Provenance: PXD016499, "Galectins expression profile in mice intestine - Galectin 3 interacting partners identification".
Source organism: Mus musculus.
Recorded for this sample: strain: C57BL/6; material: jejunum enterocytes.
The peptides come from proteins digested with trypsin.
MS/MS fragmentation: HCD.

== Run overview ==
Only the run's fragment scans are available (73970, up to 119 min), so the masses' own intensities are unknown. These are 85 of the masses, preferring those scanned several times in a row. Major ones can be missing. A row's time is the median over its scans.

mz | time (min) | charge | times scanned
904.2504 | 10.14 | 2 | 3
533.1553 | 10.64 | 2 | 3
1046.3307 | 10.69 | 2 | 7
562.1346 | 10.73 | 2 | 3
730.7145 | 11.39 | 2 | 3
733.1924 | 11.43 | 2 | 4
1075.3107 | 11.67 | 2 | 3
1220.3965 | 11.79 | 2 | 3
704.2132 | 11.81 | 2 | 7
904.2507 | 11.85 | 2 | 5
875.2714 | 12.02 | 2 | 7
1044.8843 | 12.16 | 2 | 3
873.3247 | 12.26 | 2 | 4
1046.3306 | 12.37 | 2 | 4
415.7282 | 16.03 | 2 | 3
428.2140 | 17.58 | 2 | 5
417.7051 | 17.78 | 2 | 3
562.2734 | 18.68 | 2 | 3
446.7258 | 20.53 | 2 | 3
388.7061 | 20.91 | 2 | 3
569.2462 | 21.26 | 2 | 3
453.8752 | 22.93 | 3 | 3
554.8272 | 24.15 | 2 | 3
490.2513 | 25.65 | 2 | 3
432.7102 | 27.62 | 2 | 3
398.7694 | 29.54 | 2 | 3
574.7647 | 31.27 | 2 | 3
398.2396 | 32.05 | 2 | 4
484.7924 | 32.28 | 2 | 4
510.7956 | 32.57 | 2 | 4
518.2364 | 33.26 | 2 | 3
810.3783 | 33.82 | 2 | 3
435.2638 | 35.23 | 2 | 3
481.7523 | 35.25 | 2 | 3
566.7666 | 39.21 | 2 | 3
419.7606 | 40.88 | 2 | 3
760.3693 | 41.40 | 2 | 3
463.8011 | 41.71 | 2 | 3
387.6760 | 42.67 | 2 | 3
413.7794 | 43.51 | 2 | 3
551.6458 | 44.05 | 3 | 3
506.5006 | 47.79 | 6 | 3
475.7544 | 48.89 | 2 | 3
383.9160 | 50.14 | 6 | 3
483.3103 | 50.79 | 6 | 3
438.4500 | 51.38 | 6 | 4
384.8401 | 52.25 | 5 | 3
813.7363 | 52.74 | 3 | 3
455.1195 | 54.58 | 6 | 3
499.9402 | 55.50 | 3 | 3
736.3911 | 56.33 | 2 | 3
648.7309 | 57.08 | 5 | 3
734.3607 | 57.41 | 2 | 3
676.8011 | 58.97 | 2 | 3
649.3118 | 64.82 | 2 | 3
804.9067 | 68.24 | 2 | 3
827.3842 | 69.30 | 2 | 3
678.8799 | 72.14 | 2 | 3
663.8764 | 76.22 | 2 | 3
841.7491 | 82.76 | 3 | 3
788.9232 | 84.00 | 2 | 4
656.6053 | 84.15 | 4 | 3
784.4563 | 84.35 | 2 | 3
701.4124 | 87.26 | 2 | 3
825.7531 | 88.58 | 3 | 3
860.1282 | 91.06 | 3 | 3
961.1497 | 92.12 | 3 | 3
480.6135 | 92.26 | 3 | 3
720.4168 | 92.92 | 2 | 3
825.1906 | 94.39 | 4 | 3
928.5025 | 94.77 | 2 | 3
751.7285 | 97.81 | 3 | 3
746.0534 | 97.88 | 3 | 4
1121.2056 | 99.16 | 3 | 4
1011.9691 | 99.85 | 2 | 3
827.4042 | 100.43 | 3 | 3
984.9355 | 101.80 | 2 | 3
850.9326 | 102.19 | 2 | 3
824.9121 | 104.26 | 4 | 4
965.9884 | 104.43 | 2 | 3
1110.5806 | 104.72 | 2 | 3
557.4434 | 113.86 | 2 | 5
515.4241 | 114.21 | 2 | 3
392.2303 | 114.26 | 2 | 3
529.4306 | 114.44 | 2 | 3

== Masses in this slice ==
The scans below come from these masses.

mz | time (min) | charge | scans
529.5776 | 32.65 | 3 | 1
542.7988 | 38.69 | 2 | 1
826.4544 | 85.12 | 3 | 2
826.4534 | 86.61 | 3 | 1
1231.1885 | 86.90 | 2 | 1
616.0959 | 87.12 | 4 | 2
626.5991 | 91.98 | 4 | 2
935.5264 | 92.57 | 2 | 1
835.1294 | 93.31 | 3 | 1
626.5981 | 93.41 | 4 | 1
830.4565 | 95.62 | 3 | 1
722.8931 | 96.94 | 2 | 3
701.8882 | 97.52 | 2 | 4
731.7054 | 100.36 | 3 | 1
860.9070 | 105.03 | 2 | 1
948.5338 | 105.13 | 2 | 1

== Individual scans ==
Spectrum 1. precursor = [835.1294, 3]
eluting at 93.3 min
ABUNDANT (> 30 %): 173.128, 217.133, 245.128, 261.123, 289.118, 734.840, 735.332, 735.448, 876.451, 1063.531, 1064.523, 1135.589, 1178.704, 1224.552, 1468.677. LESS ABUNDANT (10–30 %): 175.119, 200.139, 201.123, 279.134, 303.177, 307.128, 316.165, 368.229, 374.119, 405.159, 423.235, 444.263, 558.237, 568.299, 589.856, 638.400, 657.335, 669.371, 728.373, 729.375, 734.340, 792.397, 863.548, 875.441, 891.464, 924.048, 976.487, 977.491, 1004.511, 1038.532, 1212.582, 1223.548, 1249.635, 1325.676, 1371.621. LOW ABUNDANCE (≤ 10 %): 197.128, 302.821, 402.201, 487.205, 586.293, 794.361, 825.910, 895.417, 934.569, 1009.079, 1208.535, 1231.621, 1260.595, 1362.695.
Plausible peptides:
1) (ac)-DTDIAVHTFLGIPFAKPPVGPLR: 0.30
2) another sequence or form: 0.70
Ions assigned: 175.119 [y1]; 638.400 [y6]; 735.448 [y7]; 368.229 [y7(2+)]; 863.548 [y8]; 934.569 [y9]; 1178.704 [y11]; 589.856 [y11(2+)]; 924.048 [y17(2+)]; 1009.079 [y19(2+)]; 374.119 [b3]; 487.205 [b4]; 558.237 [b5]; 794.361 [b7]; 895.417 [b8]; 1212.582 [b11]; 1325.676 [b12]; 876.451 [b16-NH3(2+)]; 316.165 [internal PFA]; 444.263 [internal PFAK]

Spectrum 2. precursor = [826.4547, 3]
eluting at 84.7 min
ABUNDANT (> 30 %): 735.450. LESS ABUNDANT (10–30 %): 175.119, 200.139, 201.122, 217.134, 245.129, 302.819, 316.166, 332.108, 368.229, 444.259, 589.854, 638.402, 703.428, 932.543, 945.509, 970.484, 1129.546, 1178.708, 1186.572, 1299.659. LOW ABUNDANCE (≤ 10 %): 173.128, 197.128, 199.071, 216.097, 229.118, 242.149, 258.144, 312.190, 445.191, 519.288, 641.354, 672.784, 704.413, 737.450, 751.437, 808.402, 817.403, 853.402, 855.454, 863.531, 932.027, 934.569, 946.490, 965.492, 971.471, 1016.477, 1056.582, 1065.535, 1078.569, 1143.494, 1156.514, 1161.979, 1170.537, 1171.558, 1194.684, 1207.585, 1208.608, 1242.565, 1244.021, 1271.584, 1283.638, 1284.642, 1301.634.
Plausible peptides:
1) DTDIAVH(ox)TFLGIPFAKPPVGPLR: 0.60
2) another sequence or form: 0.40
Ions assigned: 175.119 [y1]; 638.402 [y6]; 735.450 [y7]; 368.229 [y7(2+)]; 863.531 [y8]; 934.569 [y9]; 1178.708 [y11]; 589.854 [y11(2+)]; 932.027 [y17(2+)]; 332.108 [b3]; 445.191 [b4]; 1016.477 [b9]; 1129.546 [b10]; 1186.572 [b11]; 1299.659 [b12]; 199.071 [b2-H2O]; 197.128 [internal PV]; 200.139 [internal AK]; 201.122 [internal DI-CO]; 217.134 [internal PF-CO]; 229.118 [internal DI]; 245.129 [internal PF]; 316.166 [internal PFA]; 444.259 [internal PFAK]

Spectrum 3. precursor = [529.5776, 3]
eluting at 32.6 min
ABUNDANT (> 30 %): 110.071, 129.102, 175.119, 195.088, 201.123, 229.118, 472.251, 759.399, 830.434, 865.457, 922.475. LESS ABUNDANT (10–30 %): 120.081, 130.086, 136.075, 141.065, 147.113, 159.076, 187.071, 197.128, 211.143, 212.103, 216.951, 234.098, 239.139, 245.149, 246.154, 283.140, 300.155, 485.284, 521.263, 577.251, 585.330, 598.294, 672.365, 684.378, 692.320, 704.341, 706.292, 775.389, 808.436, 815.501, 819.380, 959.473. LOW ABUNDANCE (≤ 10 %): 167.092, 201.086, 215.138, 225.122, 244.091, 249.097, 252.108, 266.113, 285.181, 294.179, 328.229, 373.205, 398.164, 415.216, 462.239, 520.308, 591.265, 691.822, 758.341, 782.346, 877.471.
Plausible peptides:
1) ADQSC(cam)HLAIC(cam)HFK: 0.99
Ions assigned: 147.113 [y1]; 294.179 [y2]; 591.265 [y4]; 704.341 [y5]; 775.389 [y6]; 758.341 [y12(2+)]; 187.071 [b2]; 129.102 [y1-H2O]; 130.086 [y1-NH3]; 691.822 [y11-H2O(2+)]; 692.320 [y11-NH3(2+)]; 159.076 [a2]; 110.071 [immonium H]; 120.081 [immonium F]
Probably co-isolated: VEASSLPEAR, charge 2, m/z 529.78; its peaks: 175.119 [y1]; 229.118 [b2]; 246.154 [y2]; 300.155 [b3]; 472.251 [y4]; 585.330 [y5]; 672.365 [y6]; 759.399 [y7]; 830.434 [y8]; 959.473 [y9]

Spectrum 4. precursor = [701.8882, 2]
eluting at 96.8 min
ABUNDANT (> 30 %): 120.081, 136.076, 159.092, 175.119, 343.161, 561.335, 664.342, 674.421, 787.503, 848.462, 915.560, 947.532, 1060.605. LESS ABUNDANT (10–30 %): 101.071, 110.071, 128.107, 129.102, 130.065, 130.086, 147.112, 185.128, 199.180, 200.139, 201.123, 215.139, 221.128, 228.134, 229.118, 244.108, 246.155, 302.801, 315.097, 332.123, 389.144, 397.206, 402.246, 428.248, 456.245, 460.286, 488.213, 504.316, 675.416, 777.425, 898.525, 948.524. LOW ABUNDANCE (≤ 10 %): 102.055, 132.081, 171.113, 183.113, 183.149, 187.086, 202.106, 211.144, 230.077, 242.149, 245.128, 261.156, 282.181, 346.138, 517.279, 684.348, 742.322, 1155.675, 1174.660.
Plausible peptides:
1) LDNLVAIFDINR: 0.99
Ions assigned: 175.119 [y1]; 402.246 [y3]; 517.279 [y4]; 664.342 [y5]; 777.425 [y6]; 848.462 [y7]; 947.532 [y8]; 1174.660 [y10]; 229.118 [b2]; 343.161 [b3]; 456.245 [b4]; 201.123 [a2]; 428.248 [a4]; 120.081 [immonium F]

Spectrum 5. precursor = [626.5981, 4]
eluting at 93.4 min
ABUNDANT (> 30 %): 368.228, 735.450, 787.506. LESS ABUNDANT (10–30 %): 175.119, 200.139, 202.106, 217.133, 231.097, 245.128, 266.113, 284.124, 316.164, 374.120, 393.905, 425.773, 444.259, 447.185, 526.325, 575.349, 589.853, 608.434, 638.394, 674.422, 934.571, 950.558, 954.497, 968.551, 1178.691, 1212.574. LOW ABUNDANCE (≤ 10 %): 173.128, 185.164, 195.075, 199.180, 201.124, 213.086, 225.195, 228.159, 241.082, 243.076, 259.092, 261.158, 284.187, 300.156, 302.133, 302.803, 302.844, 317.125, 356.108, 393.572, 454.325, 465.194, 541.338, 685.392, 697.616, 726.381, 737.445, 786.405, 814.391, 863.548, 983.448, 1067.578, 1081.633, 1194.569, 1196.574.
Plausible peptides:
1) (ac)-DTDIAVHTFLGIPFAKPPVGPLR: 0.85
2) another sequence or form: 0.15
Ions assigned: 175.119 [y1]; 541.338 [y5]; 638.394 [y6]; 735.450 [y7]; 368.228 [y7(2+)]; 863.548 [y8]; 934.571 [y9]; 1081.633 [y10]; 1178.691 [y11]; 589.853 [y11(2+)]; 393.572 [y11(3+)]; 259.092 [b2]; 374.120 [b3]; 1212.574 [b11]; 241.082 [b2-H2O]; 356.108 [b3-H2O]; 1194.569 [b11-H2O]; 231.097 [a2]; 300.156 [internal DIA]; 316.164 [internal PFA]; 444.259 [internal PFAK]; 393.905 [y11(3+) M+1]

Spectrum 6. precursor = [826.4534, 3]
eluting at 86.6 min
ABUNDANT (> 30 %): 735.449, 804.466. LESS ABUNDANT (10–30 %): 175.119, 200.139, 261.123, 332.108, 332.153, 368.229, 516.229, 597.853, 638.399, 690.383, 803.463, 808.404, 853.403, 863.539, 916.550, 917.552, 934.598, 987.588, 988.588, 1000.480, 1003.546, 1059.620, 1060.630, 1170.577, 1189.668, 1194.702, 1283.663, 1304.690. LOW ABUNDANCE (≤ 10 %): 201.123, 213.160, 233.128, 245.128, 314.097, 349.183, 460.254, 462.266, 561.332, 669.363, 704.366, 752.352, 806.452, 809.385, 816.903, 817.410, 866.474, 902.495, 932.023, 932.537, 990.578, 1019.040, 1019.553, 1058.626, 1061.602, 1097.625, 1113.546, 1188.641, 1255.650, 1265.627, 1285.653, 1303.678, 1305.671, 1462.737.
Compared with scan 5, this peptide measures about 26.02 Da lighter. The peaks in common include that scan's y1, y6, y7, y7(2+) and y8.
Plausible peptides:
1) DTDIAVHTFLGIP(ox)FAKPPVGPLR: 0.70
2) another sequence or form: 0.30
Ions assigned: 175.119 [y1]; 638.399 [y6]; 735.449 [y7]; 368.229 [y7(2+)]; 863.539 [y8]; 1194.702 [y11]; 597.853 [y11(2+)]; 932.023 [y17(2+)]; 332.108 [b3]; 516.229 [b5]; 752.352 [b7]; 853.403 [b8]; 1000.480 [b9]; 1113.546 [b10]; 1170.577 [b11]; 1283.663 [b12]; 917.552 [y9-NH3]; 804.466 [y15-NH3(2+)]; 314.097 [b3-H2O]; 200.139 [internal AK]; 233.128 [internal P(ox)F-CO]; 261.123 [internal P(ox)F]; 460.254 [internal P(ox)FAK]

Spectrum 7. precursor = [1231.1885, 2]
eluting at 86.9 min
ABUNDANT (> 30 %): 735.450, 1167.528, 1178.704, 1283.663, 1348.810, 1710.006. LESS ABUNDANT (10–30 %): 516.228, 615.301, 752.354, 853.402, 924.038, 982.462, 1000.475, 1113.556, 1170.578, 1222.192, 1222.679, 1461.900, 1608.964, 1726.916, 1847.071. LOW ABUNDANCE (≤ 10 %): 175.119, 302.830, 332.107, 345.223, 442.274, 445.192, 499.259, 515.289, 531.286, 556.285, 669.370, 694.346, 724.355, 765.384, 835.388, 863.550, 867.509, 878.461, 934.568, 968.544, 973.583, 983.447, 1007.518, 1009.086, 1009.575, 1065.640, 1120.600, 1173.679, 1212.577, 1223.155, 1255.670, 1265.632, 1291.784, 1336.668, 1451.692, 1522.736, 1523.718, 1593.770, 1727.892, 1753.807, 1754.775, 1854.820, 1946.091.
Against scan 5, the neutral mass is about 42.00 Da lighter. Recurring here: that scan's y1, y7, y8 and y11. Moved by the same mass: that scan's b11 to 1170.578.
Plausible peptides:
1) DTDIAVHTFLGIPFAKPPVGPLR: 0.99
Ions assigned: 175.119 [y1]; 442.274 [y4]; 735.450 [y7]; 863.550 [y8]; 1178.704 [y11]; 1291.784 [y12]; 1348.810 [y13]; 1461.900 [y14]; 1608.964 [y15]; 1710.006 [y16]; 1847.071 [y17]; 924.038 [y17(2+)]; 973.583 [y18(2+)]; 1009.086 [y19(2+)]; 1065.640 [y20(2+)]; 1173.679 [y22(2+)]; 332.107 [b3]; 445.192 [b4]; 516.228 [b5]; 615.301 [b6]; 752.354 [b7]; 853.402 [b8]; 1000.475 [b9]; 1113.556 [b10]; 1170.578 [b11]; 1283.663 [b12]; 1726.916 [b16]; 835.388 [b8-H2O]; 982.462 [b9-H2O]; 1255.670 [a12]; 1222.192 [precursor-H2O(2+)]; 1222.679 [precursor-NH3(2+)]
Probably co-isolated: DEFTNTC(cam)AADSEIELAYADVAR, charge 2, m/z 1231.05; its peaks: 345.223 [y3]; 531.286 [y5]; 694.346 [y6]; 765.384 [y7]; 1007.518 [y9]; 1120.600 [y10]; 1336.668 [y12]; 1451.692 [y13]; 1522.736 [y14]; 1593.770 [y15]; 1753.807 [y16]

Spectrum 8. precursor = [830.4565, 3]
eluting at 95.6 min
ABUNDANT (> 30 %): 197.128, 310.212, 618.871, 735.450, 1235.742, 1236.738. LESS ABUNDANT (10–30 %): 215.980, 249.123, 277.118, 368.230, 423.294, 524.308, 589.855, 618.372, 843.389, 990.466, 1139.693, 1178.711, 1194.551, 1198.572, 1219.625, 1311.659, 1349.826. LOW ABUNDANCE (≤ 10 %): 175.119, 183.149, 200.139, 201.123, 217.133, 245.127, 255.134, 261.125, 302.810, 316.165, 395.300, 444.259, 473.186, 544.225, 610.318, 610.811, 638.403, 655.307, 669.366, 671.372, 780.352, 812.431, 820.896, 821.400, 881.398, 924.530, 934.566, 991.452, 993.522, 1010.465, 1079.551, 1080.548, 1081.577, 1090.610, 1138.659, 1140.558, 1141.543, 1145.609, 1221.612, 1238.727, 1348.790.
Relative to scan 7, this peptide measures about 27.99 Da heavier. Recurring here: that scan's y1, y7, y11 and y13. Shifted by that mass: that scan's b4 to 473.186, b5 to 544.225, b7 to 780.352, b8 to 881.398, b10 to 1141.543.
Plausible peptides:
1) DT(fo)DIAVHTFLGIPFAKPPVGPLR: 0.65
2) (fo)-DTDIAVHTFLGIPFAKPPVGPLR: 0.10
3) another sequence or form: 0.25
The doubt is over which residue is modified.
Ions assigned for the leading candidate: 175.119 [y1]; 638.403 [y6]; 735.450 [y7]; 368.230 [y7(2+)]; 1178.711 [y11]; 589.855 [y11(2+)]; 1348.790 [y13]; 473.186 [b4]; 544.225 [b5]; 780.352 [b7]; 881.398 [b8]; 1141.543 [b10]; 1198.572 [b11]; 1311.659 [b12]; 1010.465 [b9-H2O]; 316.165 [internal PFA]; 444.259 [internal PFAK]

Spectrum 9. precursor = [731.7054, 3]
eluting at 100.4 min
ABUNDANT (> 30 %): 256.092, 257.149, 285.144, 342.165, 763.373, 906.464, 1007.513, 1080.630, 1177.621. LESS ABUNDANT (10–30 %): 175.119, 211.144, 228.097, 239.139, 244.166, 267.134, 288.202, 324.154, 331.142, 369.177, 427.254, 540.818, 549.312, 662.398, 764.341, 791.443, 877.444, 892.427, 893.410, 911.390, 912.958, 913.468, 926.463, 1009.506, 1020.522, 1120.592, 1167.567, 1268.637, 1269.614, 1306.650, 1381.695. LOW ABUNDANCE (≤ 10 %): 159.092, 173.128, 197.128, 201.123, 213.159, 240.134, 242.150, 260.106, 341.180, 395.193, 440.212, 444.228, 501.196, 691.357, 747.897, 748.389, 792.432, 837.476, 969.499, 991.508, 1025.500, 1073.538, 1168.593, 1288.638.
Plausible peptides:
1) (+26)-DNIAC(cam)VILTFKEPFGTEGR: 0.75
2) another sequence or form: 0.25
Ions assigned: 175.119 [y1]; 763.373 [y7]; 892.427 [y8]; 1020.522 [y9]; 1167.567 [y10]; 1268.637 [y11]; 1381.695 [y12]; 691.357 [y12(2+)]; 747.897 [y13(2+)]; 877.444 [y15(2+)]; 912.958 [y16(2+)]; 969.499 [y17(2+)]; 256.092 [b2]; 369.177 [b3]; 440.212 [b4]; 444.228 [y4-H2O]; 1009.506 [b9-NH3]; 228.097 [a2]; 341.180 [a3]; 331.142 [internal AC(cam)V]; 913.468 [y16(2+) M+1]

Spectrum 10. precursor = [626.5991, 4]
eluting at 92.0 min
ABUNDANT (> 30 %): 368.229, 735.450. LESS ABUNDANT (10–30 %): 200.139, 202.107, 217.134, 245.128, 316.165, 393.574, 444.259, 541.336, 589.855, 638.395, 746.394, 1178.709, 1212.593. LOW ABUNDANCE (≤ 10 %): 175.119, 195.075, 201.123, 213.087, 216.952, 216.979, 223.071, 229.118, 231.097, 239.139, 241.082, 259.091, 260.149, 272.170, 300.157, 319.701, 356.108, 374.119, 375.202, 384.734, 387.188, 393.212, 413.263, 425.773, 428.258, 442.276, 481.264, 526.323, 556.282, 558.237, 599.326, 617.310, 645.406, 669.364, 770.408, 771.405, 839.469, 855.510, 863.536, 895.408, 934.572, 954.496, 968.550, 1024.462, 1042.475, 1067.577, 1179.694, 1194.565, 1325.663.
The same precursor as scan 5. Shared peaks include that scan's y6, y7, y7(2+), y8, y9, y11, y11(2+) and y11(3+).
Plausible peptides:
1) (ac)-DTDIAVHTFLGIPFAKPPVGPLR: 0.75
2) another sequence or form: 0.25
Ions assigned: 175.119 [y1]; 442.276 [y4]; 541.336 [y5]; 638.395 [y6]; 319.701 [y6(2+)]; 735.450 [y7]; 368.229 [y7(2+)]; 863.536 [y8]; 934.572 [y9]; 1178.709 [y11]; 589.855 [y11(2+)]; 393.574 [y11(3+)]; 855.510 [y16(2+)]; 259.091 [b2]; 374.119 [b3]; 558.237 [b5]; 895.408 [b8]; 1042.475 [b9]; 1212.593 [b11]; 1325.663 [b12]; 241.082 [b2-H2O]; 356.108 [b3-H2O]; 1024.462 [b9-H2O]; 1194.565 [b11-H2O]; 231.097 [a2]; 200.139 [internal AK]; 201.123 [internal DI-CO]; 217.134 [internal PF-CO]; 229.118 [internal DI]; 245.128 [internal PF]; 300.157 [internal DIA]; 316.165 [internal PFA]; 444.259 [internal PFAK]

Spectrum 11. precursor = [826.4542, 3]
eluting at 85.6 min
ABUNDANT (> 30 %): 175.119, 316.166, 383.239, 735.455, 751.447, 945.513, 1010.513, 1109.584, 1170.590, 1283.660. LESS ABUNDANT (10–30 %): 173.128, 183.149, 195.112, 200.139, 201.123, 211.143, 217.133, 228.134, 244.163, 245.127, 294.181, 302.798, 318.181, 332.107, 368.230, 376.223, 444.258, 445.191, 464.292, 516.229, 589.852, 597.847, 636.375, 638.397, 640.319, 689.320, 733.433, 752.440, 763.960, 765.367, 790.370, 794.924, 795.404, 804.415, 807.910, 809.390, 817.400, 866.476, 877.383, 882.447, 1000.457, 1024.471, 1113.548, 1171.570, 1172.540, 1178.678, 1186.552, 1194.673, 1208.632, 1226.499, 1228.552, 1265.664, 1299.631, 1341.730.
Relative to scan 7, the neutral mass is about 15.98 Da heavier. The peaks in common include that scan's b3, b4, b5, b9, b10, b11, b12 and y1.
Plausible peptides:
1) DTDIAVHTFLGIPFAKP(ox)PVGPLR: 0.50
2) DTDIAVHTFLGIP(ox)FAKPPVGPLR: 0.20
3) another sequence or form: 0.30
The doubt is over which residue is modified.
Ions assigned for the leading candidate: 175.119 [y1]; 638.397 [y6]; 751.447 [y7]; 376.223 [y7(2+)]; 597.847 [y11(2+)]; 332.107 [b3]; 445.191 [b4]; 516.229 [b5]; 1000.457 [b9]; 1113.548 [b10]; 1170.590 [b11]; 1283.660 [b12]; 368.230 [y3-NH3]; 1265.664 [b12-H2O]; 316.166 [internal PFA]; 318.181 [internal FLG]; 444.258 [internal PFAK]

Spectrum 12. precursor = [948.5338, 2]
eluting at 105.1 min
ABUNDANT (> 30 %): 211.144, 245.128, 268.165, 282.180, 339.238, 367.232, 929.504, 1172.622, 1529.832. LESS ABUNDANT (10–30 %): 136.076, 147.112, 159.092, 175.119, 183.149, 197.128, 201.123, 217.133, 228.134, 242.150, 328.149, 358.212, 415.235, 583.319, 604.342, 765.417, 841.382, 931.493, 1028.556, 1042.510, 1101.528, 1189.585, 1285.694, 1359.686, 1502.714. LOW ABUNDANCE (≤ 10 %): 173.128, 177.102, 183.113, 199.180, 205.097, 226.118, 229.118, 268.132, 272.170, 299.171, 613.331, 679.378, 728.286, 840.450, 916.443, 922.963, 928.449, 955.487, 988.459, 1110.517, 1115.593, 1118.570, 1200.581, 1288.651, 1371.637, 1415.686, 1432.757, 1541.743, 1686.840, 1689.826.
Plausible peptides:
1) (+26)-LAGVPFLGSVPLDSQLTR: 0.85
2) another sequence or form: 0.15
Ions assigned: 175.119 [y1]; 604.342 [y5]; 929.504 [y8]; 1028.556 [y9]; 1115.593 [y10]; 1172.622 [y11]; 1285.694 [y12]; 1432.757 [y13]; 1529.832 [y14]; 765.417 [y14(2+)]; 211.144 [b2]; 268.165 [b3]; 367.232 [b4]; 183.149 [a2]; 339.238 [a4]; 197.128 [internal VP]; 201.123 [internal LD-CO]; 217.133 [internal PF-CO]; 228.134 [internal AGV]; 229.118 [internal LD]; 242.150 [internal QL]; 245.128 [internal PF]; 358.212 [internal PFL]; 415.235 [internal PFLG]

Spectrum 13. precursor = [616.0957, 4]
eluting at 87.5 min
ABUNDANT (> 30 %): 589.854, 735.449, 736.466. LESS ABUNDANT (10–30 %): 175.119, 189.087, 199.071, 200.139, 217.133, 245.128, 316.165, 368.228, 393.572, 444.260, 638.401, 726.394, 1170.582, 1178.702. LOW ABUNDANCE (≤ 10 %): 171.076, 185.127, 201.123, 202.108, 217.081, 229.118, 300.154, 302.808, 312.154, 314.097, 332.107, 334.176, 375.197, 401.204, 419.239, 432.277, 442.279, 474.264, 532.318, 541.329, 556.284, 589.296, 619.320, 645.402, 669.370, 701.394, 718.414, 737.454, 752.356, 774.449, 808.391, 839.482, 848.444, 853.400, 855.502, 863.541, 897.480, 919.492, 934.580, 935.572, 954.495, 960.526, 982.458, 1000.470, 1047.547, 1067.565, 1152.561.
The same neutral mass as scan 7, in a different charge state. Recurring here: that scan's b8, b9, b11, y1, y4, y7, y8 and y11.
Plausible peptides:
1) DTDIAVHTFLGIPFAKPPVGPLR: 0.99
Ions assigned: 175.119 [y1]; 442.279 [y4]; 638.401 [y6]; 735.449 [y7]; 368.228 [y7(2+)]; 863.541 [y8]; 432.277 [y8(2+)]; 934.580 [y9]; 541.329 [y10(2+)]; 1178.702 [y11]; 589.854 [y11(2+)]; 393.572 [y11(3+)]; 855.502 [y16(2+)]; 217.081 [b2]; 332.107 [b3]; 752.356 [b7]; 853.400 [b8]; 1000.470 [b9]; 1170.582 [b11]; 718.414 [y7-NH3]; 199.071 [b2-H2O]; 314.097 [b3-H2O]; 982.458 [b9-H2O]; 1152.561 [b11-H2O]; 189.087 [a2]; 185.127 [internal IA]; 200.139 [internal AK]; 201.123 [internal DI-CO]; 217.133 [internal PF-CO]; 229.118 [internal DI]; 245.128 [internal PF]; 300.154 [internal DIA]; 316.165 [internal PFA]; 401.204 [internal TDIA]; 444.260 [internal PFAK]

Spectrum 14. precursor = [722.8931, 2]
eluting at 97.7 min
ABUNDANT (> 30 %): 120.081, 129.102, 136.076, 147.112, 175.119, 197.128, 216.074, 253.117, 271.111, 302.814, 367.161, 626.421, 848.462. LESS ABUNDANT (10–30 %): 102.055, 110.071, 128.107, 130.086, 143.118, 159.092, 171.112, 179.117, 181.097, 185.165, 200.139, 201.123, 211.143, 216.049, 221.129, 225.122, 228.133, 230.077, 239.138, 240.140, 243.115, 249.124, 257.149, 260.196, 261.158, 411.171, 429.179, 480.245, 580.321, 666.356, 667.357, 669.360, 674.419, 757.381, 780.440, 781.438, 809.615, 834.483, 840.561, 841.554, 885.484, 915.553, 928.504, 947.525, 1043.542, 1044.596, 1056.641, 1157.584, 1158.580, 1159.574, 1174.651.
Against scan 4, the neutral mass is about 42.01 Da heavier. Recurring here: scan 4's y1, y7, y8 and y10.
Plausible peptides:
1) (ac)-LDNLVAIFDINR: 0.80
2) another sequence or form: 0.20
Ions assigned: 175.119 [y1]; 848.462 [y7]; 947.525 [y8]; 1174.651 [y10]; 781.438 [b7]; 928.504 [b8]; 1043.542 [b9]; 253.117 [b2-H2O]; 367.161 [b3-H2O]; 480.245 [b4-H2O]; 128.107 [a1]; 120.081 [immonium F]

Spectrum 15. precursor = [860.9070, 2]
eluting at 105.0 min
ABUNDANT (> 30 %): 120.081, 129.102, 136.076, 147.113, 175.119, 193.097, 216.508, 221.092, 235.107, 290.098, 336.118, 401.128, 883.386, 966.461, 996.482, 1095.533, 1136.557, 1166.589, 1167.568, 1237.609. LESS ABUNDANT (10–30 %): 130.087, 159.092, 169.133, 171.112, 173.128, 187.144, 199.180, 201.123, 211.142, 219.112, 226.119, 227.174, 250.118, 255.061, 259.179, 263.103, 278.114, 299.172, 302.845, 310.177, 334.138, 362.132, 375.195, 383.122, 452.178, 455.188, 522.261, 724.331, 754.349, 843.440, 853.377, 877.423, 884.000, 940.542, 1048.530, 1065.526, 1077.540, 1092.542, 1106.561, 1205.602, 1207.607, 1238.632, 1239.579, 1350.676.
Plausible peptides: none found

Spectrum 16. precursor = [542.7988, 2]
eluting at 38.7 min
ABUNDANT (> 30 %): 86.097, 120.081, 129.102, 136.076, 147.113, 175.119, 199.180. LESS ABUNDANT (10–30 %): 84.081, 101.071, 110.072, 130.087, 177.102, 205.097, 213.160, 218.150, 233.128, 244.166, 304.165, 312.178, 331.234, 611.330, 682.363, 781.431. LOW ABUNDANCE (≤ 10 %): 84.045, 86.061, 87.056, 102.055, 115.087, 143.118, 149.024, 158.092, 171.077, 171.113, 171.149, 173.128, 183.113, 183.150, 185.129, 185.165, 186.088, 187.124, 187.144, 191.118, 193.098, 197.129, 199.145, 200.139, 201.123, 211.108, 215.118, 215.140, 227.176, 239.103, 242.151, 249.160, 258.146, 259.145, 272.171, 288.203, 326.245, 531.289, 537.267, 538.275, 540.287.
Plausible peptides:
1) GFVVAAVEHR: 0.99
Ions assigned: 175.119 [y1]; 312.178 [y2]; 540.287 [y4]; 611.330 [y5]; 682.363 [y6]; 781.431 [y7]; 205.097 [b2]; 304.165 [b3]; 158.092 [y1-NH3]; 177.102 [a2]; 242.151 [internal VAA]; 84.045 [immonium E-H2O]; 102.055 [immonium E]; 110.072 [immonium H]; 120.081 [immonium F]

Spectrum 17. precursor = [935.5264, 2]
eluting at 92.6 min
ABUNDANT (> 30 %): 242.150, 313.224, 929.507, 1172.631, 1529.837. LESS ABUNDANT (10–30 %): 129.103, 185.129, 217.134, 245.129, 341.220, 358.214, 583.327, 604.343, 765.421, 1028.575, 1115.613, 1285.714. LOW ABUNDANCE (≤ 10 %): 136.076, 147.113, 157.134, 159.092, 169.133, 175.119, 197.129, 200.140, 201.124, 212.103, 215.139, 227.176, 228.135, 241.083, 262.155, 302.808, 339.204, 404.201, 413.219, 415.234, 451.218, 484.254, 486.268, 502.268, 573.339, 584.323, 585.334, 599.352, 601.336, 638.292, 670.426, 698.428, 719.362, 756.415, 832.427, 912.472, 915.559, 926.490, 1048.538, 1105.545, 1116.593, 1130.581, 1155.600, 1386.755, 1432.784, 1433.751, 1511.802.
Relative to scan 12, this peptide measures about 26.01 Da lighter. The peaks in common include scan 12's y8, y9, y10, y11, y12, y13, y14 and y14(2+). Moved by the same mass: that scan's b2 to 185.129, b3 to 242.150, b4 to 341.220.
Plausible peptides:
1) LAGVPFLGSVPLDSQLTR: 0.99
Ions assigned: 175.119 [y1]; 604.343 [y5]; 929.507 [y8]; 1028.575 [y9]; 1115.613 [y10]; 1172.631 [y11]; 1285.714 [y12]; 1432.784 [y13]; 1529.837 [y14]; 765.421 [y14(2+)]; 185.129 [b2]; 242.150 [b3]; 341.220 [b4]; 698.428 [b7]; 912.472 [y8-NH3]; 1155.600 [y11-NH3]; 756.415 [y14-H2O(2+)]; 157.134 [a2]; 313.224 [a4]; 670.426 [a7]; 169.133 [internal VP-CO]; 197.129 [internal VP]; 215.139 [internal LT]; 217.134 [internal PF-CO]; 228.135 [internal AGV]; 245.129 [internal PF]; 358.214 [internal PFL]; 415.234 [internal PFLG]; 502.268 [internal PFLGS]; 601.336 [internal PFLGSV]

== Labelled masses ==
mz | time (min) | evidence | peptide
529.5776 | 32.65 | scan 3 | ADQSC(cam)HLAIC(cam)HFK
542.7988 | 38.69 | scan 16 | GFVVAAVEHR
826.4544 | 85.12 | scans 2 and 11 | DTDIAVH(ox)TFLGIPFAKPPVGPLR (uncertain)
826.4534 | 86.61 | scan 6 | DTDIAVHTFLGIP(ox)FAKPPVGPLR (uncertain)
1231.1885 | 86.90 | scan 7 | DTDIAVHTFLGIPFAKPPVGPLR
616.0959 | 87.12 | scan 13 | DTDIAVHTFLGIPFAKPPVGPLR
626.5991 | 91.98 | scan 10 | (ac)-DTDIAVHTFLGIPFAKPPVGPLR (uncertain)
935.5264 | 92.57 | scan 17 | LAGVPFLGSVPLDSQLTR
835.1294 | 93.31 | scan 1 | (ac)-DTDIAVHTFLGIPFAKPPVGPLR (only a guess)
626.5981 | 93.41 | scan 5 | (ac)-DTDIAVHTFLGIPFAKPPVGPLR
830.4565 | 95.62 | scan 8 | DT(fo)DIAVHTFLGIPFAKPPVGPLR (uncertain)
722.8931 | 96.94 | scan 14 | (ac)-LDNLVAIFDINR (uncertain)
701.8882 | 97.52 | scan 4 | LDNLVAIFDINR
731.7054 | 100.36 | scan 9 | (+26)-DNIAC(cam)VILTFKEPFGTEGR (uncertain)
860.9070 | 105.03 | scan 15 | unknown
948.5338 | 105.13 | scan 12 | (+26)-LAGVPFLGSVPLDSQLTR